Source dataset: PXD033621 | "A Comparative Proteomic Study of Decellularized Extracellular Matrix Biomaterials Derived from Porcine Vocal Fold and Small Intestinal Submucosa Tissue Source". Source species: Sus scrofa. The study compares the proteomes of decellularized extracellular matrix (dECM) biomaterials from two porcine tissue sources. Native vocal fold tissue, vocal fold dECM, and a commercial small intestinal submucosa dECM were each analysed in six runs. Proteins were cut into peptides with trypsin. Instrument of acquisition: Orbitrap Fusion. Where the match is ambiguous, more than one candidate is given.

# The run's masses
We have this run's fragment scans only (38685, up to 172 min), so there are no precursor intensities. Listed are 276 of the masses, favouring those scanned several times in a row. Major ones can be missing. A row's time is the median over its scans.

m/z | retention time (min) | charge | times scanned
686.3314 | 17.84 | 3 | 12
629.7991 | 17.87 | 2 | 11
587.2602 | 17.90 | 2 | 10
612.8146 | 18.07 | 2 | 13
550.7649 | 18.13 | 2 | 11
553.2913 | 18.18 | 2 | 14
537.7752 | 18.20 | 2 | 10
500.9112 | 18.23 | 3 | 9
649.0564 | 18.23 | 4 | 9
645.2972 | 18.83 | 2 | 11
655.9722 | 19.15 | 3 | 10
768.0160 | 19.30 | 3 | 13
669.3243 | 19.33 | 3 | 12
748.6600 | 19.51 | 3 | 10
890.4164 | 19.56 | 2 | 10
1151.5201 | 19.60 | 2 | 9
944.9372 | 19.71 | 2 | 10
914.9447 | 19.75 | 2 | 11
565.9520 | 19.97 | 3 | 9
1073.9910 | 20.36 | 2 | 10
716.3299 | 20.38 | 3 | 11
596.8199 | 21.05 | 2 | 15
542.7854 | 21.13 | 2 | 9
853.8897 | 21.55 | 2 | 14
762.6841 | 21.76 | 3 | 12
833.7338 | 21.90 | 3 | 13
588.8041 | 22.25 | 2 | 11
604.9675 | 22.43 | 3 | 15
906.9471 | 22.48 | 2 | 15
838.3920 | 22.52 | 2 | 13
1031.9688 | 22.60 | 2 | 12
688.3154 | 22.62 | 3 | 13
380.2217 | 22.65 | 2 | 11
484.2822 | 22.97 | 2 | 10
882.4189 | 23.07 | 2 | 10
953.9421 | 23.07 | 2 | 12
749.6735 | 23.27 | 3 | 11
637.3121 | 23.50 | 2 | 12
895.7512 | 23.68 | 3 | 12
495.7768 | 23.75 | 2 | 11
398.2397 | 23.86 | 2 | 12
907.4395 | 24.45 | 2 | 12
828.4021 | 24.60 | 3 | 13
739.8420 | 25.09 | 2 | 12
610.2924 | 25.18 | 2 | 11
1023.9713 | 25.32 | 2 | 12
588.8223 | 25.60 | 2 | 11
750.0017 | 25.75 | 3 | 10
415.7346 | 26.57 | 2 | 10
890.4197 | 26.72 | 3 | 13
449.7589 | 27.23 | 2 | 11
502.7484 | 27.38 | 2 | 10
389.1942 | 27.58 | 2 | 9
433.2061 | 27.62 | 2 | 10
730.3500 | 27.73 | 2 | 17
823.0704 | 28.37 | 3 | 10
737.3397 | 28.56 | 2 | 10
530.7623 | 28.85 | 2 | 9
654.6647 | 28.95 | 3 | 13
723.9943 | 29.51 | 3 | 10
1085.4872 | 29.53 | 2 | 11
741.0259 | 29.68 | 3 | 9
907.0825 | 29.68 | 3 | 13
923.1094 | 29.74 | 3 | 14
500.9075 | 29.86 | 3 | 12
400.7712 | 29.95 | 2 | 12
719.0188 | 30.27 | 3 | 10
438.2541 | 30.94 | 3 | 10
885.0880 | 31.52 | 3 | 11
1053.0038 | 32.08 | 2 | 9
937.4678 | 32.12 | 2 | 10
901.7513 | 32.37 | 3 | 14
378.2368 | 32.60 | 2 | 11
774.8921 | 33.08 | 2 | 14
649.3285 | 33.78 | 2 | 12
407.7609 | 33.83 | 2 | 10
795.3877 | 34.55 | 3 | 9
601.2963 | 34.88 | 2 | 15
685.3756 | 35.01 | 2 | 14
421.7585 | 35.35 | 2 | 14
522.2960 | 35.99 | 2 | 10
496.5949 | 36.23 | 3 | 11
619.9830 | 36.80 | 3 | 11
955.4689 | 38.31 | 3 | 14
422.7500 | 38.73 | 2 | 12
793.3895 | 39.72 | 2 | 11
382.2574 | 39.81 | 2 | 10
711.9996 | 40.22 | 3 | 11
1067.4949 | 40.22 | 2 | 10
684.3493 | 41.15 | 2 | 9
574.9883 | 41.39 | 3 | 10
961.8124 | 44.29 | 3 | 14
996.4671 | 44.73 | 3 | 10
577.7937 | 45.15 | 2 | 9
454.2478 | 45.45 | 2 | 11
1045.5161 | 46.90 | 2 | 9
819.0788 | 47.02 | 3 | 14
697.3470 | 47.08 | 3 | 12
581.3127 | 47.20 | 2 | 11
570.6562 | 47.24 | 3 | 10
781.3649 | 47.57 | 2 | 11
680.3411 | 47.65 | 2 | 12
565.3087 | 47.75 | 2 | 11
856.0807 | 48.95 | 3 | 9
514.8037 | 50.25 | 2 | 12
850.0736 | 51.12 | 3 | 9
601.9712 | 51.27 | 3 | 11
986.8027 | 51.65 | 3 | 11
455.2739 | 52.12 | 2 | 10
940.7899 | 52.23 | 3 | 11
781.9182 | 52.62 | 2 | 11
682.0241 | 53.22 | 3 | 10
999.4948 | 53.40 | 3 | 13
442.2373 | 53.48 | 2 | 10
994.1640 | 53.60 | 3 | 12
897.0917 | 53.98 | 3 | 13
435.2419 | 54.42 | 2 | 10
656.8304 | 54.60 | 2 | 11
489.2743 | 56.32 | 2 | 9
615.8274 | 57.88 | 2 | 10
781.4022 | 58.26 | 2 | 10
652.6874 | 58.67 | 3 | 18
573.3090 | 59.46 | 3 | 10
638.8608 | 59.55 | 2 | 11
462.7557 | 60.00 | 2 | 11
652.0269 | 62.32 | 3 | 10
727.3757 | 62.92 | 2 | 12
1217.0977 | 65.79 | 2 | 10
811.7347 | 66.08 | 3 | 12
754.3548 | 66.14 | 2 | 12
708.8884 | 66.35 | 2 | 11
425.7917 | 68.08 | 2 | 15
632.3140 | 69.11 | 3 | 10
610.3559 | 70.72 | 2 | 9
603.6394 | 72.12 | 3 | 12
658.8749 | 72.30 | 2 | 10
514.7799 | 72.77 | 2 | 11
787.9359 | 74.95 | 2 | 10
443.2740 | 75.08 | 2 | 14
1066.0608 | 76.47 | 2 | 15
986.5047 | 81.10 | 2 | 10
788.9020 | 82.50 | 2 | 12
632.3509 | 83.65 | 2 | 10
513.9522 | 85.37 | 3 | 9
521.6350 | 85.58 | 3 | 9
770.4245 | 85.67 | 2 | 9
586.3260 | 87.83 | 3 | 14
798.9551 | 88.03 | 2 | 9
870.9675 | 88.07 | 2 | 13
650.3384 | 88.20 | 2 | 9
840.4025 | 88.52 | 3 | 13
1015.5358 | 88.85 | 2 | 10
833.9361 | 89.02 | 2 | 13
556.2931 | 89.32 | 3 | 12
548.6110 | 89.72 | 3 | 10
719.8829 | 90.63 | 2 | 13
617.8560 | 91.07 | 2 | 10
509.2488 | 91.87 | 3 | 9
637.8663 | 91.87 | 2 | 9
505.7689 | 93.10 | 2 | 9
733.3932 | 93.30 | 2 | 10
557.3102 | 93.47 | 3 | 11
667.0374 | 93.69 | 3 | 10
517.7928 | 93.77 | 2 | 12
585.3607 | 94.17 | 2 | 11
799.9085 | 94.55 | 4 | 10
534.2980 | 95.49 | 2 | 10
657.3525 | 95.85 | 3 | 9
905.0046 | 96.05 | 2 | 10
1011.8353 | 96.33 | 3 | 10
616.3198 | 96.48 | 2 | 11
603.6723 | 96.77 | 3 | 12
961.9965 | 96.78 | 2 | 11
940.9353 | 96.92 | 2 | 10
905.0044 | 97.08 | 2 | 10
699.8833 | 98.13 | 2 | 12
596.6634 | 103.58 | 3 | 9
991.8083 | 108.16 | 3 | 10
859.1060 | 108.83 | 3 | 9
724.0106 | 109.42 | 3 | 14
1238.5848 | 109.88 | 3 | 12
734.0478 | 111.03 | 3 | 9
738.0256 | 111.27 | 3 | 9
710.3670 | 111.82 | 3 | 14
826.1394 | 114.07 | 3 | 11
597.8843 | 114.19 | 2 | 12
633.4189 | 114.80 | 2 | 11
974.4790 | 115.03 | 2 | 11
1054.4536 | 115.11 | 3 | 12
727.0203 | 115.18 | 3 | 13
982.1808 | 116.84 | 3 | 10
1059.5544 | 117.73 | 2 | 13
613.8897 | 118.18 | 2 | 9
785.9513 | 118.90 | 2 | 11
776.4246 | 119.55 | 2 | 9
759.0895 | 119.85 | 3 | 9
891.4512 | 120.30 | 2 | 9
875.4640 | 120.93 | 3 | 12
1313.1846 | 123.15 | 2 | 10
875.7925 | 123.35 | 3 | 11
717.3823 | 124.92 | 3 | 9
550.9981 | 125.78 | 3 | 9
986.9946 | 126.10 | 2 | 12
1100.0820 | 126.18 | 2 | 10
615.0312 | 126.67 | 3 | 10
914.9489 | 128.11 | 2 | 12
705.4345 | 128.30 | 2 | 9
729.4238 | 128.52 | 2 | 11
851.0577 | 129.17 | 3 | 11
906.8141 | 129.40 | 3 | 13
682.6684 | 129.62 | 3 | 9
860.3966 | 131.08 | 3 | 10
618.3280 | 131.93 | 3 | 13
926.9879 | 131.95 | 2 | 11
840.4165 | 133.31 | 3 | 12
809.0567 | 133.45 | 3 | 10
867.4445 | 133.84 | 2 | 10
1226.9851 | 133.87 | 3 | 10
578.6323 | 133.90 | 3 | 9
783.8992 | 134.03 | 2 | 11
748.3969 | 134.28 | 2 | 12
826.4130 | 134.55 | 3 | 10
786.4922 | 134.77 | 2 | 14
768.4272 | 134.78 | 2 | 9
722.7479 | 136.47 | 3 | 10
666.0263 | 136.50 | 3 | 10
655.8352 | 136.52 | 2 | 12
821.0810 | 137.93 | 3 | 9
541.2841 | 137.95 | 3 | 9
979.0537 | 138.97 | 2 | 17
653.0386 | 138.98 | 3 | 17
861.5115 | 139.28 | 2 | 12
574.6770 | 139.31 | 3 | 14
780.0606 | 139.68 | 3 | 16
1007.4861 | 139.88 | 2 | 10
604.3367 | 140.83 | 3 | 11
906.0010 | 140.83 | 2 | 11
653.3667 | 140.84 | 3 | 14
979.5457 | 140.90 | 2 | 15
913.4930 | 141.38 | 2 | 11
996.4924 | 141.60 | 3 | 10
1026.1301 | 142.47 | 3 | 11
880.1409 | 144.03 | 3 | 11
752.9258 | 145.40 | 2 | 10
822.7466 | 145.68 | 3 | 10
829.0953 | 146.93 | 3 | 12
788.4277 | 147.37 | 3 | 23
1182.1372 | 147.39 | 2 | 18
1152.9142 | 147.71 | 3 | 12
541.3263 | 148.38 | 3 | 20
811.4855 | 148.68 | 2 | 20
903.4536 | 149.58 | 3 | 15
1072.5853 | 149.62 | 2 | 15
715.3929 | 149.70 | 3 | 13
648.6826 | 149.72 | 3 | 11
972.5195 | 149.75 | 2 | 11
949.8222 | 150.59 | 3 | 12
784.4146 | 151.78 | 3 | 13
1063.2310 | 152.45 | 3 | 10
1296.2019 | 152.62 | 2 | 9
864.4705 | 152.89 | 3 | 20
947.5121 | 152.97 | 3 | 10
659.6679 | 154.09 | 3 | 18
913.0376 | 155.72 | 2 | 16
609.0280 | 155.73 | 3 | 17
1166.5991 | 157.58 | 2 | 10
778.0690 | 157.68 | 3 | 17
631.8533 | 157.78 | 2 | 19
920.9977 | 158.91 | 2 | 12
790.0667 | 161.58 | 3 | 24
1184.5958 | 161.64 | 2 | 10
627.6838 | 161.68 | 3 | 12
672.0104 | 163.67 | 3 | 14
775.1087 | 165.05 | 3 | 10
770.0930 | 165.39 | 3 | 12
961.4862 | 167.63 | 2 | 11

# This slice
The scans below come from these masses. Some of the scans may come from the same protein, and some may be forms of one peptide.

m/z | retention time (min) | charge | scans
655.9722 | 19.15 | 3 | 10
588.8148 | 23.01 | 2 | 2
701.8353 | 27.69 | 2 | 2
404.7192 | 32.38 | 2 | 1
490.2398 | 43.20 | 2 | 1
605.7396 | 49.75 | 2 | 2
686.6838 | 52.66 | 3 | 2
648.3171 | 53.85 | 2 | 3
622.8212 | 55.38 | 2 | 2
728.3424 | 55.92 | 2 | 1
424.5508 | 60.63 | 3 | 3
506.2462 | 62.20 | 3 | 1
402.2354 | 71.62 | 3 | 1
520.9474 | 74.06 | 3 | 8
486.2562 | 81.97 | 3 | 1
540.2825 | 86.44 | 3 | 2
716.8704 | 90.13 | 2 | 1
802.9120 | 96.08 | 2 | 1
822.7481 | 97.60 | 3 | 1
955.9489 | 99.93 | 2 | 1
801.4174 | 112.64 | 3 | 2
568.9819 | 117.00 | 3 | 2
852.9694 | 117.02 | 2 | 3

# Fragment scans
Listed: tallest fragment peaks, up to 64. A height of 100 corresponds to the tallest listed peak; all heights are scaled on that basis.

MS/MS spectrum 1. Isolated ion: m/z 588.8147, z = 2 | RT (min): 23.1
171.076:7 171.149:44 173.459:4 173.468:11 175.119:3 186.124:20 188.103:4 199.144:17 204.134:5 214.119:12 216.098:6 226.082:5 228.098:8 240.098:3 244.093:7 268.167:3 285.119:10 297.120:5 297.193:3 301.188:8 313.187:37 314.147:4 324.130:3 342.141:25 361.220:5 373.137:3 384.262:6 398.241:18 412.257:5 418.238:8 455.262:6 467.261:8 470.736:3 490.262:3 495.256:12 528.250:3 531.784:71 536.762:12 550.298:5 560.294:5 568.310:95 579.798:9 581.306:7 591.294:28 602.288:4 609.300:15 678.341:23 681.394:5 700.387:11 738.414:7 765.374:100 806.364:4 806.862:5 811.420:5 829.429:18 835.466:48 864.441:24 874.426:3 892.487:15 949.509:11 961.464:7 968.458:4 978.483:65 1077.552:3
Assignment: VVNVSSTESVR [99%]
From: Carbonyl reductase (NADPH) (CBR1, A0A8D0RR89)
Assignments: y7+ 765.374, b6-H2O+ 568.310, y9+ 978.483, a2+ 171.149, b3+ 313.187, y8+ 864.441, y6+ 678.341, int(VN-CO) 186.124, b2+ 199.144, int(VN) 214.119, y9-NH3+ 961.464, a4+ 384.262, y3+ 361.220, b4+ 412.257, y10+ 1077.552, y1+ 175.119, y4+ 490.262

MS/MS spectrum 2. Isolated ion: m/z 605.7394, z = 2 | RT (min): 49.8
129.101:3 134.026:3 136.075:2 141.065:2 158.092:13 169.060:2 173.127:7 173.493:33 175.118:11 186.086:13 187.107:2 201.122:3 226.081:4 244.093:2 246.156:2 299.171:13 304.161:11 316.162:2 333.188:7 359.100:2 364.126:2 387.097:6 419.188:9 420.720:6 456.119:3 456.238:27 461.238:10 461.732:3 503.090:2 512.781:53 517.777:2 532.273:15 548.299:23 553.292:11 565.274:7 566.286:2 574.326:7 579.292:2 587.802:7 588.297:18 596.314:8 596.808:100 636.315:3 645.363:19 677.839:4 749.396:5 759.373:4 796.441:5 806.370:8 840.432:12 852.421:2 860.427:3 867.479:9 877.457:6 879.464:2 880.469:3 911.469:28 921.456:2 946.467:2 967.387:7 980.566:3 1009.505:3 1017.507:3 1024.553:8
Assignment: ENC[+58.0055]C[+58.0055]ILDER [99%]
From: Fibrinogen gamma chain (FGG, A0A8D1JIK3)
Assignments: y4+ 532.273, y1-NH3+ 158.092, y2+ 304.161, y1+ 175.118, y3+ 419.188, y6+ 806.370, y7+ 967.387, b3-H2O+ 387.097, b2-H2O+ 226.081, b2+ 244.093

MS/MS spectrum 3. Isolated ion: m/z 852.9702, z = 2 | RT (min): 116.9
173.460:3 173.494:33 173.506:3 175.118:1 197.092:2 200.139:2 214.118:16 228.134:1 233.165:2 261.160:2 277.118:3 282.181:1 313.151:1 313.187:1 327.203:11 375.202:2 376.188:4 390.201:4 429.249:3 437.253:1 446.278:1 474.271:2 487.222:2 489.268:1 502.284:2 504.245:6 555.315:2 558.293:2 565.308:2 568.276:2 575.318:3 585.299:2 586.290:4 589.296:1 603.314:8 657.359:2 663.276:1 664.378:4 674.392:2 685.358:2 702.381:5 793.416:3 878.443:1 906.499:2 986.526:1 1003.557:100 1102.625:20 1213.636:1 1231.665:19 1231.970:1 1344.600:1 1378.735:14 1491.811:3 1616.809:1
Assignment: VNLFEVPLEVQYVR [99%]
From: Lactadherin (MFGE8, P79385)
Assignments: y8+ 1003.557, y9+ 1102.625, y10+ 1231.665, b2+ 214.118, y11+ 1378.735, b3+ 327.203, b5+ 603.314, int(NLFE) 504.245, b6+ 702.381, b5-NH3+ 586.290, y5+ 664.378, int(FEV) 376.188, int(LFE) 390.201, int(FE) 277.118, y6+ 793.416, a5+ 575.318, y12+ 1491.811, b6-NH3+ 685.358, int(LF) 261.160, y4+ 565.308, b4+ 474.271, y7+ 906.499, int(NLF) 375.202, b5-H2O+ 585.299, y8++ 502.284, b2-NH3+ 197.092, int(NL-CO) 200.139, int(LF-CO) 233.165, y8-NH3+ 986.526, int(NL) 228.134, a4+ 446.278, y1+ 175.118, int(LFEV) 489.268, y3+ 437.253

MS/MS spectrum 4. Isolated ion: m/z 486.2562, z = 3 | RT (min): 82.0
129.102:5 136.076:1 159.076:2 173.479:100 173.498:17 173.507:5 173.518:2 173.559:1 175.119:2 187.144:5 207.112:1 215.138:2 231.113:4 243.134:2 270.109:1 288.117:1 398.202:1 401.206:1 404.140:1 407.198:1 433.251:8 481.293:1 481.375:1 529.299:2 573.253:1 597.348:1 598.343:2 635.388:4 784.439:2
Assignment: not identified

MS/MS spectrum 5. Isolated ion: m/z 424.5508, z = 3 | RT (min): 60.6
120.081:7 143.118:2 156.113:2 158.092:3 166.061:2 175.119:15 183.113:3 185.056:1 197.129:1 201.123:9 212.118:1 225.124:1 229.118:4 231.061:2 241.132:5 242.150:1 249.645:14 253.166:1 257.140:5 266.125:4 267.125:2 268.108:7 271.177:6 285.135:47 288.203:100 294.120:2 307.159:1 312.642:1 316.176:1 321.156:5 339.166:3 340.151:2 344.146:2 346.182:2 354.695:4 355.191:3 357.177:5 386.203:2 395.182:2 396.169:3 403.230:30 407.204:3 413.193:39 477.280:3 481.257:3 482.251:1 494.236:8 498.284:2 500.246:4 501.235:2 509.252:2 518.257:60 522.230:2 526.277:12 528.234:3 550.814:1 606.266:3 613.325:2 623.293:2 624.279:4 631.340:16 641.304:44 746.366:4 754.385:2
Assignment: FHQLDIDDLR [99%]
From: Carbonyl reductase (NADPH) (CBR1, A0A8D0RR89)
Assignments: y2+ 288.203, y4+ 518.257, b2+ 285.135, b5+ 641.304, b3+ 413.193, y3+ 403.230, y5+ 631.340, y1+ 175.119, b4+ 526.277, int(LD-CO) 201.123, int(HQLD) 494.236, imm F 120.081, y2-NH3+ 271.177, int(QLD) 357.177, b5++ 321.156, a2+ 257.140, b5-NH3+ 624.279, y6+ 746.366, y4-H2O+ 500.246, int(LD) 229.118, int(HQ) 266.125, y1-NH3+ 158.092, b3-NH3+ 396.169, b5-H2O+ 623.293, y4-NH3+ 501.235, b4-NH3+ 509.252, y5-H2O+ 613.325, int(DD) 231.061, a4+ 498.284, int(DID) 344.146, b3-H2O+ 395.182, b6+ 754.385, y3-NH3+ 386.203, b2-H2O+ 267.125, int(QL) 242.150, y5++ 316.176, b5-NH3++ 312.642

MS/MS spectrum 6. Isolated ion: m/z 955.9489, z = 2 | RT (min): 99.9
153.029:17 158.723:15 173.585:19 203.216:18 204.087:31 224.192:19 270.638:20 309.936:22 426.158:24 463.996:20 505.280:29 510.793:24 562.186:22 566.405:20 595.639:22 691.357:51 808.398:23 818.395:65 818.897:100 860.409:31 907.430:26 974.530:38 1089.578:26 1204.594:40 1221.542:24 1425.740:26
Assignment: SSTPNGYDN[+0.9840]GIIWATWK [80%]
From: Fibrinogen gamma chain (FGG, A0A8D1JIK3), if the peptide is right
Assignments: y14++ 13C 818.897, y14++ 818.395, y5+ 691.357, y10+ 1204.594, y8+ 974.530, y15-NH3++ 860.409, y4+ 505.280, y9+ 1089.578

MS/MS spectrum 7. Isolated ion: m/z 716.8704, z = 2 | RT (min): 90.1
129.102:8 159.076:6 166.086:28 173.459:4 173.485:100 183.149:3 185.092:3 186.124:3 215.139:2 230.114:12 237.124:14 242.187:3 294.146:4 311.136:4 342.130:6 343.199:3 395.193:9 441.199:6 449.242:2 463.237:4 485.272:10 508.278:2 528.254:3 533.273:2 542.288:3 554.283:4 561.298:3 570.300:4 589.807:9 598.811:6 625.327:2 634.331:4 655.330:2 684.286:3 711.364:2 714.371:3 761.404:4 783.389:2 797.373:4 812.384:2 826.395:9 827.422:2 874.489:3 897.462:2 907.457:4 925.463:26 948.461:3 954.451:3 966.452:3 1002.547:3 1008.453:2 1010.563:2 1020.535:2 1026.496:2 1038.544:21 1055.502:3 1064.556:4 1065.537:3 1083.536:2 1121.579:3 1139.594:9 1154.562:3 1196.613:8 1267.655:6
Assignment: LKGADPEDVITGAF [99%]
From: HUMMLC2B (HUMMLC2B, A1XQT5)
Assignments: y1+ 166.086, b9+ 925.463, b10+ 1038.544, y2+ 237.124, int(TGA) 230.114, b5+ 485.272, b12-H2O++ 589.807, b8+ 826.395, b11+ 1139.594, y4+ 395.193, b12+ 1196.613, b12++ 598.811, int(TG) 159.076, int(DPE) 342.130, b13+ 1267.655, int(PEDV) 441.199, b13++ 634.331, int(PEDVI) 554.283, b9++ 463.237, b9-H2O+ 907.457, b11++ 570.300, y3+ 294.146, y9+ 948.461, int(ITGA) 343.199, b11-H2O+ 1121.579, int(KG) 186.124, b11-H2O++ 561.298, b2+ 242.187, int(IT) 215.139, int(PEDVIT) 655.330, b7+ 711.364, b10-H2O+ 1020.535, y5+ 508.278, b13-H2O++ 625.327

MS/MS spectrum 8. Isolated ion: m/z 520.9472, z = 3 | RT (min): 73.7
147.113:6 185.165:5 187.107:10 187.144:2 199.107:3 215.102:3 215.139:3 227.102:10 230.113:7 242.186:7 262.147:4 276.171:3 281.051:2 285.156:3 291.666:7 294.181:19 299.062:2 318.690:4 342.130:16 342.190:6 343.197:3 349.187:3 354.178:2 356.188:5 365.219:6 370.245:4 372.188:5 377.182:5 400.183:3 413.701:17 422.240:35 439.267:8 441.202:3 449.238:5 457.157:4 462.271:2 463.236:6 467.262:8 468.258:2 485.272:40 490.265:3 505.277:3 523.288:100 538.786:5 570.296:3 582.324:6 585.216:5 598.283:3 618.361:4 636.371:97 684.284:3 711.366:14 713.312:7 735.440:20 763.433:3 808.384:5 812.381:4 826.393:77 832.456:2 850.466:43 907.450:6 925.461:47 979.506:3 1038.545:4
Relative to scan 7, the neutral mass is about 128.09 Da heavier. Recurring here: that scan's b2+, b5+, b7+, b8+, b9+, b9++, b10+ and b11++. Moved by the same mass: that scan's y1+ to 294.181 (y2+ here), y2+ to 365.219 (y3+ here), y3+ to 422.240 (y4+ here), y4+ to 523.288 (y5+ here), y5+ to 636.371 (y6+ here).
Assignment: LKGADPEDVITGAFK [99%]
From: HUMMLC2B (HUMMLC2B, A1XQT5)
Assignments: y5+ 523.288, y6+ 636.371, b8+ 826.393, b9+ 925.461, y8+ 850.466, b5+ 485.272, y4+ 422.240, y7+ 735.440, y2+ 294.181, b8++ 413.701, int(DPE) 342.130, b7+ 711.366, int(DV-CO) 187.107, int(PE) 227.102, b5-H2O+ 467.262, int(TGA) 230.113, b6++ 291.666, b2+ 242.186, b9-H2O+ 907.450, b6+ 582.324, y1+ 147.113, y3+ 365.219, b9++ 463.236, b8-H2O+ 808.384, y10++ 538.786, int(TGAF) 377.182, b7++ 356.188, int(KGAD) 372.188, b4+ 370.245, y6++ 318.690, y5++ 262.147, int(DPED) 457.157, b10+ 1038.545, y6-H2O+ 618.361, int(PE-CO) 199.107, y9+ 979.506, y2-H2O+ 276.171, y5-H2O+ 505.277, int(ITGA) 343.197, b11++ 570.296, int(DV) 215.102, int(IT) 215.139, int(IT-CO) 187.144, y8-H2O+ 832.456

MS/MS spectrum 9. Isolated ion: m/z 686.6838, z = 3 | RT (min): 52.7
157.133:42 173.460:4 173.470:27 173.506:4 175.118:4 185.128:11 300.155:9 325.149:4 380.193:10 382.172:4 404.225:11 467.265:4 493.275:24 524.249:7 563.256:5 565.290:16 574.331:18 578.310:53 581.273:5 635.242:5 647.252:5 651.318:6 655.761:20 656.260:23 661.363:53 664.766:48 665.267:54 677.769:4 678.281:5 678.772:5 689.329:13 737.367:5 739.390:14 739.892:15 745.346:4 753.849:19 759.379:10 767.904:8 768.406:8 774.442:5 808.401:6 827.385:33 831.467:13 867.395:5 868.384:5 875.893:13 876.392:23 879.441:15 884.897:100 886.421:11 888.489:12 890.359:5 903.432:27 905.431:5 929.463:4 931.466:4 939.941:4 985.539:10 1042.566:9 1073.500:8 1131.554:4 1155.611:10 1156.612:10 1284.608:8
Assignment: none found

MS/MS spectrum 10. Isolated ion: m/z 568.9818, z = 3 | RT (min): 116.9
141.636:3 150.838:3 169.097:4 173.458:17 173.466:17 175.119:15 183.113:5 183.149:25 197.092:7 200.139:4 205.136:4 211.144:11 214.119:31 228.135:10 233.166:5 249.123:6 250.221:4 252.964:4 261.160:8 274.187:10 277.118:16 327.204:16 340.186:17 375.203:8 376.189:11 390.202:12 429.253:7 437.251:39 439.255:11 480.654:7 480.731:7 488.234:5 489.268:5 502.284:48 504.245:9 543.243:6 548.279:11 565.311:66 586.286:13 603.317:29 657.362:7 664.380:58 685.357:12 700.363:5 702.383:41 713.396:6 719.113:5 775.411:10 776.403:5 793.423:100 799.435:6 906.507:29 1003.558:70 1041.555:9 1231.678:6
Same neutral mass as scan 3, in a different charge state and at about the same time. Recurring here: that scan's y3+, y4+, y5+, y6+, y7+, y8+, y8++ and y10+.
Assignment: VNLFEVPLEVQYVR [99%]
From: Lactadherin (MFGE8, P79385)
Assignments: y6+ 793.423, y8+ 1003.558, y4+ 565.311, y5+ 664.380, y8++ 502.284, b6+ 702.383, y3+ 437.251, b2+ 214.119, b5+ 603.317, y7+ 906.507, int(PL-CO) 183.149, int(PLE) 340.186, int(FE) 277.118, b3+ 327.204, y1+ 175.119, b5-NH3+ 586.286, int(LFE) 390.202, b6-NH3+ 685.357, int(PL) 211.144, int(FEV) 376.189, y4-NH3+ 548.279, int(EVPL) 439.255, y2+ 274.187, int(NL) 228.135, y6-H2O+ 775.411, b9+ 1041.555, int(NLFE) 504.245, int(NLF) 375.203, int(LF) 261.160, b2-NH3+ 197.092, y10+ 1231.678, b7+ 799.435, int(FE-CO) 249.123, int(LFEV) 489.268, y6-NH3+ 776.403, int(LF-CO) 233.166, int(NL-CO) 200.139

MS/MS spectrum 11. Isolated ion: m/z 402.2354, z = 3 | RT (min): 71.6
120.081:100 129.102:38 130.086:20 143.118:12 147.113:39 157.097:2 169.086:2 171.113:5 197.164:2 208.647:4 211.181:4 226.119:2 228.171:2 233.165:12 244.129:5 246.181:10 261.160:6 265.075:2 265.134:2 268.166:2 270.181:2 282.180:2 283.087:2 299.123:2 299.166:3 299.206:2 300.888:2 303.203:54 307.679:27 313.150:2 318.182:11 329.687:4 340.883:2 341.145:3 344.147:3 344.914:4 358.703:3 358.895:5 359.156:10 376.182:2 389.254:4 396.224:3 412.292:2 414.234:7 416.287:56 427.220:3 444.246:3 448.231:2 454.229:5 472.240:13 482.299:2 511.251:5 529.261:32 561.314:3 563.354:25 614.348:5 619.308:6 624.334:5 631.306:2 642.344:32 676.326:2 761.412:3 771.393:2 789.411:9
Assignment: GLKDDLFLGVK [99%]
From: [histone H3]-lysine(4) N-trimethyltransferase (A0A8D0IWG3)
Assignments: imm F 120.081, y4+ 416.287, y3+ 303.203, y1+ 147.113, y1-H2O+ 129.102, b5+ 529.261, b6+ 642.344, y5+ 563.354, y1-NH3+ 130.086, int(LKDD) 472.240, a2+ 143.118, int(LF-CO) 233.165, int(FLG) 318.182, y2+ 246.181, int(KDD) 359.156, b7+ 789.411, b4+ 414.234, int(LF) 261.160, a6+ 614.348, int(KD) 244.129, b2+ 171.113, b5-H2O+ 511.251, b6-H2O+ 624.334, y4++ 208.647, int(DDL) 344.147, b4-H2O+ 396.224, y2-H2O+ 228.171, int(LGV) 270.181, b5++ 265.134, y5++ 282.180, b3+ 299.206, int(GV) 157.097

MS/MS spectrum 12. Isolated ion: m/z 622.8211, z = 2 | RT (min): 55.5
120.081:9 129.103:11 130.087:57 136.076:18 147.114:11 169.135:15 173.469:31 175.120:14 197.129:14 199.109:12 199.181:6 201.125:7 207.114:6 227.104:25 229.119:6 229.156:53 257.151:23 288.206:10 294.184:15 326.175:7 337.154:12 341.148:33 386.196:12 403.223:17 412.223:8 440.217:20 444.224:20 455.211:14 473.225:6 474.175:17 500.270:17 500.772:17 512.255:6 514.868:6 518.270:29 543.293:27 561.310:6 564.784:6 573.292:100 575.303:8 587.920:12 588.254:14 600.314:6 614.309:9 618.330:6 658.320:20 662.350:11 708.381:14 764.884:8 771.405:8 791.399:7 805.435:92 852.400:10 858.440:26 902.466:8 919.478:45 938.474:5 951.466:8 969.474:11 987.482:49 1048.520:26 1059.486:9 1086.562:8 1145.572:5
Assignment: VPENPPSMVFK [99%]
From: Transgelin (TAGLN, A0A8D0K2G7)
Assignments: y10++ 573.292, y7+ 805.435, y1-NH3+ 130.087, y8+ 919.478, int(PEN) 341.148, y9+ 1048.520, int(PE) 227.104, b4+ 440.217, y7++ 403.223, y2+ 294.184, a2+ 169.135, y6+ 708.381, b2+ 197.129, int(PE-CO) 199.109, y1+ 147.114, y1-H2O+ 129.103, b8+ 852.400, imm F 120.081, precursor-NH3++ 614.309, b9+ 951.466, a4+ 412.223, b3+ 326.175, int(PPSMV) 512.255, y10-NH3++ 564.784, y10+ 1145.572

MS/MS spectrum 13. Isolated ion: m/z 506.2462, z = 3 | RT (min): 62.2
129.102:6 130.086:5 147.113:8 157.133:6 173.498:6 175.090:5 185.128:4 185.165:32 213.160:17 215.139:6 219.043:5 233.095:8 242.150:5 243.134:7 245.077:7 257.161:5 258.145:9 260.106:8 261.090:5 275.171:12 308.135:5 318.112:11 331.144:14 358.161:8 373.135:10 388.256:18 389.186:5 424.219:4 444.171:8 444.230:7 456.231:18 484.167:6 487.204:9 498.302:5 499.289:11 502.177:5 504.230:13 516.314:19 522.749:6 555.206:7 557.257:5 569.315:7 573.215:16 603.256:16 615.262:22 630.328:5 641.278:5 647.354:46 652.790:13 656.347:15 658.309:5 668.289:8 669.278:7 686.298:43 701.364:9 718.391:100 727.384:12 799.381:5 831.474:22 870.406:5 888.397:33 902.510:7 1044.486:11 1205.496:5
Assignment: VLVC[+58.0055]GVC[+58.0055]ASLGSHR [99%]
From: Tripartite motif-containing protein 72 (MG53, A0A1W6R2B4)
Assignments: y8+ 888.397, a2+ 185.165, y4+ 456.231, b2+ 213.160, y11++ 603.256, y6+ 656.347, y12++ 652.790, y7+ 727.384, y10+ 1044.486, int(VC[+58.0055]G) 318.112, int(SLG) 258.145, y5+ 569.315, y10++ 522.749, y11+ 1205.496
Likely co-fragmented peptide: IEDEQALAMQLQK, charge 3, m/z 506.26; its peaks: y1+ 147.113, b2+ 243.134, y2+ 275.171, b3+ 358.161, y3+ 388.256, b4+ 487.204, y4+ 516.314, b5+ 615.262, y5+ 647.354, b6+ 686.298, y6+ 718.391, b7+ 799.381, y7+ 831.474, y8+ 902.510

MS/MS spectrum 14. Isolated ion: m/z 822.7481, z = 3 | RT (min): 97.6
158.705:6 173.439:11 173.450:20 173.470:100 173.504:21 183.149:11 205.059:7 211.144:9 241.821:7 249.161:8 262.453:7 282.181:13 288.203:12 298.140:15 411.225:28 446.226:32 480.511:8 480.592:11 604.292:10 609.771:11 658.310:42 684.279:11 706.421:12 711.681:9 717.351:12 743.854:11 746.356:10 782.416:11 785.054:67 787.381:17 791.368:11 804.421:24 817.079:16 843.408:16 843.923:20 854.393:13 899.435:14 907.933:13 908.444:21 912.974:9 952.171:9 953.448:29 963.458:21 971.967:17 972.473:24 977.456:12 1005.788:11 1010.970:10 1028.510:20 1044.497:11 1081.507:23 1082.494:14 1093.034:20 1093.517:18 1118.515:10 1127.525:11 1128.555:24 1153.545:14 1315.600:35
Assignment: LPAELQELSGLPHQYWSAPSDK [99%]
From: DNA-(apurinic or apyrimidinic site) endonuclease (APEX1, A0A8D0T387)
Assignments: y21+++ 785.054, y11++ 658.310, y11+ 1315.600, y4+ 446.226, y8+ 953.448, b4+ 411.225, y17++ 13C 972.473, y20++ 1128.555, y9+ 1081.507, y17-NH3++ 963.458, y18++ 1028.510, y19++ 1093.034, y17++ 971.967, y15++ 843.408, precursor-NH3+++ 817.079, int(PAE) 298.140, y16-NH3++ 899.435, b3+ 282.181, y16++ 907.933, a2+ 183.149, y10++ 609.771, y6+ 604.292, b2+ 211.144

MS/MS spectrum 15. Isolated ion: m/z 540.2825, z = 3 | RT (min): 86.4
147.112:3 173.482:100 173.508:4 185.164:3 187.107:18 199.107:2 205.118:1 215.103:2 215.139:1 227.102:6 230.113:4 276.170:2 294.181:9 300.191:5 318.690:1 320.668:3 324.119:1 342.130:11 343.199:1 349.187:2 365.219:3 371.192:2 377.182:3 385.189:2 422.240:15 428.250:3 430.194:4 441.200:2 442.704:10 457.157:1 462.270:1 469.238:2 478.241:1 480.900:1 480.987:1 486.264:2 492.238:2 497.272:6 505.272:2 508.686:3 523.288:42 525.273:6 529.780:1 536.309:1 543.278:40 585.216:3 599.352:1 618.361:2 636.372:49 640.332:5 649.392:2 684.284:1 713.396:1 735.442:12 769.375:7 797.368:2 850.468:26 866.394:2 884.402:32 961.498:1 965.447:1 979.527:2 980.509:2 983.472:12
Compared with scan 8, this peptide measures about 58.01 Da heavier. Recurring here: scan 8's y2+, y3+, y4+, y5+, y6+, y6++, y7+ and y8+. Shifted by that mass, divided by the ion's charge: scan 8's b2+ to 300.191, b4+ to 428.250, b5+ to 543.278, b6+ to 640.332, b6++ to 320.668.
Assignment: LK[+58.0055]GADPEDVITGAFK [75%]
From: HUMMLC2B (HUMMLC2B, A1XQT5), if the peptide is right
Assignments: y6+ 636.372, y5+ 523.288, b5+ 543.278, b8+ 884.402, y8+ 850.468, int(DV-CO) 187.107, y4+ 422.240, y7+ 735.442, b9+ 983.472, int(DPE) 342.130, b8++ 442.704, y2+ 294.181, b7+ 769.375, int(PE) 227.102, b5-H2O+ 525.273, b2+ 300.191, b6+ 640.332, int(K[+58.0055]GAD) 430.194, int(TGA) 230.113, y3+ 365.219, b4+ 428.250, y1+ 147.112, b6++ 320.668, int(TGAF) 377.182, b8-H2O+ 866.394, b9++ 492.238, int(PE-CO) 199.107, b7++ 385.189, int(PEDV) 441.200, y2-H2O+ 276.170, int(DV) 215.103, y5-H2O+ 505.272, y6-H2O+ 618.361, y9-H2O+ 961.498, int(DPE-H2O) 324.119, int(DPED) 457.157, int(ITGA) 343.199, int(IT) 215.139, y6++ 318.690, y10-H2O++ 529.780

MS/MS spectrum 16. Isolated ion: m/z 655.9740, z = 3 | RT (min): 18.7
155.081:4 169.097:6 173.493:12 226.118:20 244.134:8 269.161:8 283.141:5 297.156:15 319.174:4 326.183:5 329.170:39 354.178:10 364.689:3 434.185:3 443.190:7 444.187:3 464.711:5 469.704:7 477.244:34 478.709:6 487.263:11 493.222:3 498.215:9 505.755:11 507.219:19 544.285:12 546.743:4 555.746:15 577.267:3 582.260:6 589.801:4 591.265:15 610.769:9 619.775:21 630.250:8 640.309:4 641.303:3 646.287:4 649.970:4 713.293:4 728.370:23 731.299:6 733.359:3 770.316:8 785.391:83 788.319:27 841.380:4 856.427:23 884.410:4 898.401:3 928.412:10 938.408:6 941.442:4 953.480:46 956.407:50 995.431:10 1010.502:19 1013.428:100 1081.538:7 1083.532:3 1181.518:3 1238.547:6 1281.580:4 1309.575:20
Assignment: unassigned

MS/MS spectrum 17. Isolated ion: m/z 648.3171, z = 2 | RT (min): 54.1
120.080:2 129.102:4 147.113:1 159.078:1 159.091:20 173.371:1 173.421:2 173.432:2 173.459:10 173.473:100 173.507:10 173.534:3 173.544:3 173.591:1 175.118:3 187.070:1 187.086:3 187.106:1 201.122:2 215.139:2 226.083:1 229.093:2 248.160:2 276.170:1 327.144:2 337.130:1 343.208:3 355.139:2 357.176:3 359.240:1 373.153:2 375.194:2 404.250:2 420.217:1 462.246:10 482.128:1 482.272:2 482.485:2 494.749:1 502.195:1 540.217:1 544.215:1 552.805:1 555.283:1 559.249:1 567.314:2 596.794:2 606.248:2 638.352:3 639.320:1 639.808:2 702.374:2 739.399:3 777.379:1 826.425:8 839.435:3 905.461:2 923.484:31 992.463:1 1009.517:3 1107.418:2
Assignment: EGWPSTAYGVTK [99%]
From: Carbonyl reductase (NADPH) (CBR1, A0A8D0RR89)
Assignments: y9+ 923.484, imm W 159.091, y9++ 462.246, y8+ 826.425, y1-H2O+ 129.102, y7+ 739.399, int(PSTA) 357.176, y6+ 638.352, y5+ 567.314, b3-H2O+ 355.139, y2+ 248.160, y4+ 404.250, precursor-NH3++ 639.808, b3+ 373.153, a2+ 159.078, b2+ 187.070, y10++ 555.283, y1+ 147.113

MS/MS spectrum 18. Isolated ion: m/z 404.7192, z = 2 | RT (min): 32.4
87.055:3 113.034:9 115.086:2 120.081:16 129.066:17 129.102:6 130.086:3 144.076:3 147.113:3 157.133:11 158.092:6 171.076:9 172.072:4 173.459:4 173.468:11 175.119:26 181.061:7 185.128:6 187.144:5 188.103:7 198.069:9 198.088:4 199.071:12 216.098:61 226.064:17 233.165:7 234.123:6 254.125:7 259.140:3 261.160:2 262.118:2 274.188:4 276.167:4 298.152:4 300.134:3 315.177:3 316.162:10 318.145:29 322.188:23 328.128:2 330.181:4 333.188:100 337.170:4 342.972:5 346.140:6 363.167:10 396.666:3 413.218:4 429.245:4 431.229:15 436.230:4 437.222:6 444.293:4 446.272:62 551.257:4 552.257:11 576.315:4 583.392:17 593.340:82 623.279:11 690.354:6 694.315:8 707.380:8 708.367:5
Assignment: TNFLGTR [99%]
From: Carbonyl reductase (NADPH) (CBR1, A0A8D0RR89)
Assignments: y3+ 333.188, y5+ 593.340, y4+ 446.272, b2+ 216.098, y1+ 175.119, imm F 120.081, b2-NH3+ 199.071, y3-NH3+ 316.162, b3+ 363.167, y6+ 707.380, int(FL-CO) 233.165, a2+ 188.103, y1-NH3+ 158.092, y6-NH3+ 690.354, int(NF-CO) 234.123, b3-NH3+ 346.140, y2+ 276.167, b2-H2O+ 198.088, y5-NH3+ 576.315, y4-NH3+ 429.245, imm N 87.055, y2-NH3+ 259.140, y3-H2O+ 315.177, int(FL) 261.160, int(NF) 262.118

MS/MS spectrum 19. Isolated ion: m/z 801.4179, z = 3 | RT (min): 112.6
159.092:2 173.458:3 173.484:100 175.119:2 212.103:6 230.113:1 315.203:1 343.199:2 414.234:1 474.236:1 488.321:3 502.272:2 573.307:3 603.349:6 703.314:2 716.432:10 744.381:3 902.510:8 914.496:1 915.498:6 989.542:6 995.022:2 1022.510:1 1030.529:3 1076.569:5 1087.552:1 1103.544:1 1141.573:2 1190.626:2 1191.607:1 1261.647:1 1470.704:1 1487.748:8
Assignment: ASALAC[+58.0055]LKVPEANSSWLDTVIR [99%]
From: Acetyltransferase component of pyruvate dehydrogenase complex (DLAT, A0A5G2R3I6)
Assignments: y6+ 716.432, y7+ 902.510, y13+ 1487.748, y5+ 603.349, y8+ 989.542, b3-H2O+ 212.103, b9+ 915.498, y9+ 1076.569, y18++ 1030.529, y4+ 488.321, y13++ 744.381, y17++ 995.022, b4+ 343.199, int(C[+58.0055]LKV) 502.272, y10+ 1190.626, b11+ 1141.573, y1+ 175.119, imm W 159.092, a4+ 315.203, y13-NH3+ 1470.704, b3+ 230.113, b5+ 414.234, y16++ 914.496, int(AC[+58.0055]LK) 474.236, y11+ 1261.647

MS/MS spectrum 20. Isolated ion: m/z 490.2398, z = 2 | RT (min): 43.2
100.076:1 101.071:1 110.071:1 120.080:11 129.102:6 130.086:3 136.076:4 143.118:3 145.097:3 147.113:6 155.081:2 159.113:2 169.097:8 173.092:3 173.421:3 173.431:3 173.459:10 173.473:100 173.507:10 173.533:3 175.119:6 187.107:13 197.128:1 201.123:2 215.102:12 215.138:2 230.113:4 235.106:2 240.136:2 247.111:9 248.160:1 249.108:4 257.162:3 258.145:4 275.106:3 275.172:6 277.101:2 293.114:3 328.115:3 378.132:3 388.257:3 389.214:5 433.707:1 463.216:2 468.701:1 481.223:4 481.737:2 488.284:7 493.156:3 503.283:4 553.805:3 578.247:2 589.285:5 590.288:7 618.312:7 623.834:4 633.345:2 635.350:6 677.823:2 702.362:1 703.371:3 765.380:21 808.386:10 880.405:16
Assignment: VDFDDIQK [99%]
From: Troponin T, fast skeletal muscle (TNNT3, Q75NG9)
Assignments: y6+ 765.380, y7+ 880.405, a2+ 187.107, b2+ 215.102, imm F 120.080, y5+ 618.312, y1+ 147.113, y1-H2O+ 129.102, y2+ 275.172, y4+ 503.283, y2-NH3+ 258.145, int(DFD) 378.132, y3+ 388.257, y1-NH3+ 130.086, int(DFDD) 493.156, y2-H2O+ 257.162, imm Q 101.071

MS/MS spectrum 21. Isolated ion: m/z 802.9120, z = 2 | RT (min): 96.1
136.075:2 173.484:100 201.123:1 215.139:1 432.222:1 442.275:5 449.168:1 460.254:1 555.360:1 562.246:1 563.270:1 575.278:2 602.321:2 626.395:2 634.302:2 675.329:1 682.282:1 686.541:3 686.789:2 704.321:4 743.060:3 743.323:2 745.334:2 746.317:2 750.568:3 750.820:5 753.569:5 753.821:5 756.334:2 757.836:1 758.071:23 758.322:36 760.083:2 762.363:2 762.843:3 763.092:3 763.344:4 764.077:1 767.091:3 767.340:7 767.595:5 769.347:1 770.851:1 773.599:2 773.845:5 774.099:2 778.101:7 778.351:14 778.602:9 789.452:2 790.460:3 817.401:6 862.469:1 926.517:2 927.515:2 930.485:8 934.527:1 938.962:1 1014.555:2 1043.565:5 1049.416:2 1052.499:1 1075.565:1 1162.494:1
Assignment: FGEDLLLLEDQNAK [90%]
From: Myosin-14 isoform 2 (A0A480HXW9)
Assignments: y8+ 930.485, y7+ 817.401, y9+ 1043.565, y6+ 704.321, y5+ 575.278, b5+ 562.246, b4+ 449.168, b6+ 675.329, y2-NH3+ 201.123, y4+ 460.254

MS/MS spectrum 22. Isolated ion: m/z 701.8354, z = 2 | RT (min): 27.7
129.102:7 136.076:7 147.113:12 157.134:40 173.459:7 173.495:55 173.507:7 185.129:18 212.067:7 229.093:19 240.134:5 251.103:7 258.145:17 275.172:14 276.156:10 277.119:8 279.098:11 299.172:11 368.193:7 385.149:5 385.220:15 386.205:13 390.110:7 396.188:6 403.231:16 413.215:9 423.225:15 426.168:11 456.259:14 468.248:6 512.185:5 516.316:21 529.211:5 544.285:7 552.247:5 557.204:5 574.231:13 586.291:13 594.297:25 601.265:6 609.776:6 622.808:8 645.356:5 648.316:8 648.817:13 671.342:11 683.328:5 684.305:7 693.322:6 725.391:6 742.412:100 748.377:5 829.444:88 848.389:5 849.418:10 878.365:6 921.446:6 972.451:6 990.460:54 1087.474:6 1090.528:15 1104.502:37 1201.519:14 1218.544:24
Assignment: ALNNC[+58.0055]SPELQQK [99%]
From: Carbonyl reductase (NADPH) (CBR1, A0A8D0RR89)
Assignments: y6+ 742.412, y7+ 829.444, y8+ 990.460, a2+ 157.134, y9+ 1104.502, y10+ 1218.544, y4+ 516.316, int(NN) 229.093, b2+ 185.129, y2-NH3+ 258.145, y3+ 403.231, y3-H2O+ 385.220, y2+ 275.172, y10-NH3+ 1201.519, b5+ 574.231, y3-NH3+ 386.205, y1+ 147.113, b3+ 299.172, b4+ 413.215, y1-H2O+ 129.102, int(NNC[+58.0055]) 390.110, int(PELQ) 468.248, y8-H2O+ 972.451, precursor-NH3++ 693.322, y10-NH3++ 601.265, y9-NH3+ 1087.474, b4-NH3+ 396.188, y10++ 609.776, y6-NH3+ 725.391, b5-NH3+ 557.204, y5+ 645.356

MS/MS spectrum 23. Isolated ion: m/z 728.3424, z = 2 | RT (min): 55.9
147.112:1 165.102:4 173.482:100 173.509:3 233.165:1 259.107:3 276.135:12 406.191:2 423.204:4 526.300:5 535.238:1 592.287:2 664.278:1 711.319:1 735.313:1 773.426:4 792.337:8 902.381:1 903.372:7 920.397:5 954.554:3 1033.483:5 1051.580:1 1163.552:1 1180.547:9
Assignment: FQFIQGAEESGDK [99%]
From: Lactadherin (MFGE8, P79385)
Assignments: b2+ 276.135, y11+ 1180.547, y8+ 792.337, y9-NH3+ 903.372, y10+ 1033.483, y9+ 920.397, b3+ 423.204, b2-NH3+ 259.107, y4+ 406.191, y5+ 535.238, y9-H2O+ 902.381, y7+ 735.313, y6+ 664.278, y1+ 147.112

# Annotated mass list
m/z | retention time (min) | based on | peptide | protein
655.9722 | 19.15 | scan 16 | unassigned | -
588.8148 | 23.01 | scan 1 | VVNVSSTESVR | CBR1
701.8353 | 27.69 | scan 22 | ALNNC[+58.0055]SPELQQK | CBR1
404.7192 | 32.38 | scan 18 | TNFLGTR | CBR1
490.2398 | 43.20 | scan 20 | VDFDDIQK | TNNT3
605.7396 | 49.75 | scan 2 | ENC[+58.0055]C[+58.0055]ILDER | FGG
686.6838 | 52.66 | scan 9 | unassigned | -
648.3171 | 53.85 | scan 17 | EGWPSTAYGVTK | CBR1
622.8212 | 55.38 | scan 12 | VPENPPSMVFK | TAGLN
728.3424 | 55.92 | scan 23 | FQFIQGAEESGDK | MFGE8
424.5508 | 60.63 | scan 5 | FHQLDIDDLR | CBR1
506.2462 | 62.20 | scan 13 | VLVC[+58.0055]GVC[+58.0055]ASLGSHR | MG53
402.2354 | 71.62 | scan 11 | GLKDDLFLGVK | [histone H3]-lysine(4) N-trimethyltransferase (A0A8D0IWG3)
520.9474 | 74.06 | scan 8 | LKGADPEDVITGAFK | HUMMLC2B
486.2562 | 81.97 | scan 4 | unassigned | -
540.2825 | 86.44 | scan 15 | LK[+58.0055]GADPEDVITGAFK (uncertain) | HUMMLC2B, if the peptide is right
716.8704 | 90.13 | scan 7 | LKGADPEDVITGAF | HUMMLC2B
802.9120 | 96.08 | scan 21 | FGEDLLLLEDQNAK | Myosin-14 isoform 2 (A0A480HXW9)
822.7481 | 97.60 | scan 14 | LPAELQELSGLPHQYWSAPSDK | APEX1
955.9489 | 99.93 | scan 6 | SSTPNGYDN[+0.9840]GIIWATWK (uncertain) | FGG, if the peptide is right
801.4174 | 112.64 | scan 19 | ASALAC[+58.0055]LKVPEANSSWLDTVIR | DLAT
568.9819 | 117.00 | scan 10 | VNLFEVPLEVQYVR | MFGE8
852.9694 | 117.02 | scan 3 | VNLFEVPLEVQYVR | MFGE8

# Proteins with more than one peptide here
- Scans 1, 5, 17, 18 and 22: 5 peptides of Carbonyl reductase (NADPH) (CBR1, A0A8D0RR89). These scans cover residues 59-68, 113-119, 135-157 and 187-198 of its 289 residues.
- Scans 3, 10 and 23: 2 peptides of Lactadherin (MFGE8, P79385). These scans cover residues 190-202 and 215-228 of its 409 residues.
- Scans 7 and 8: 2 peptides of HUMMLC2B (HUMMLC2B, A1XQT5). These scans cover residues 91-105 of its 169 residues. Scan 15 may belong here too.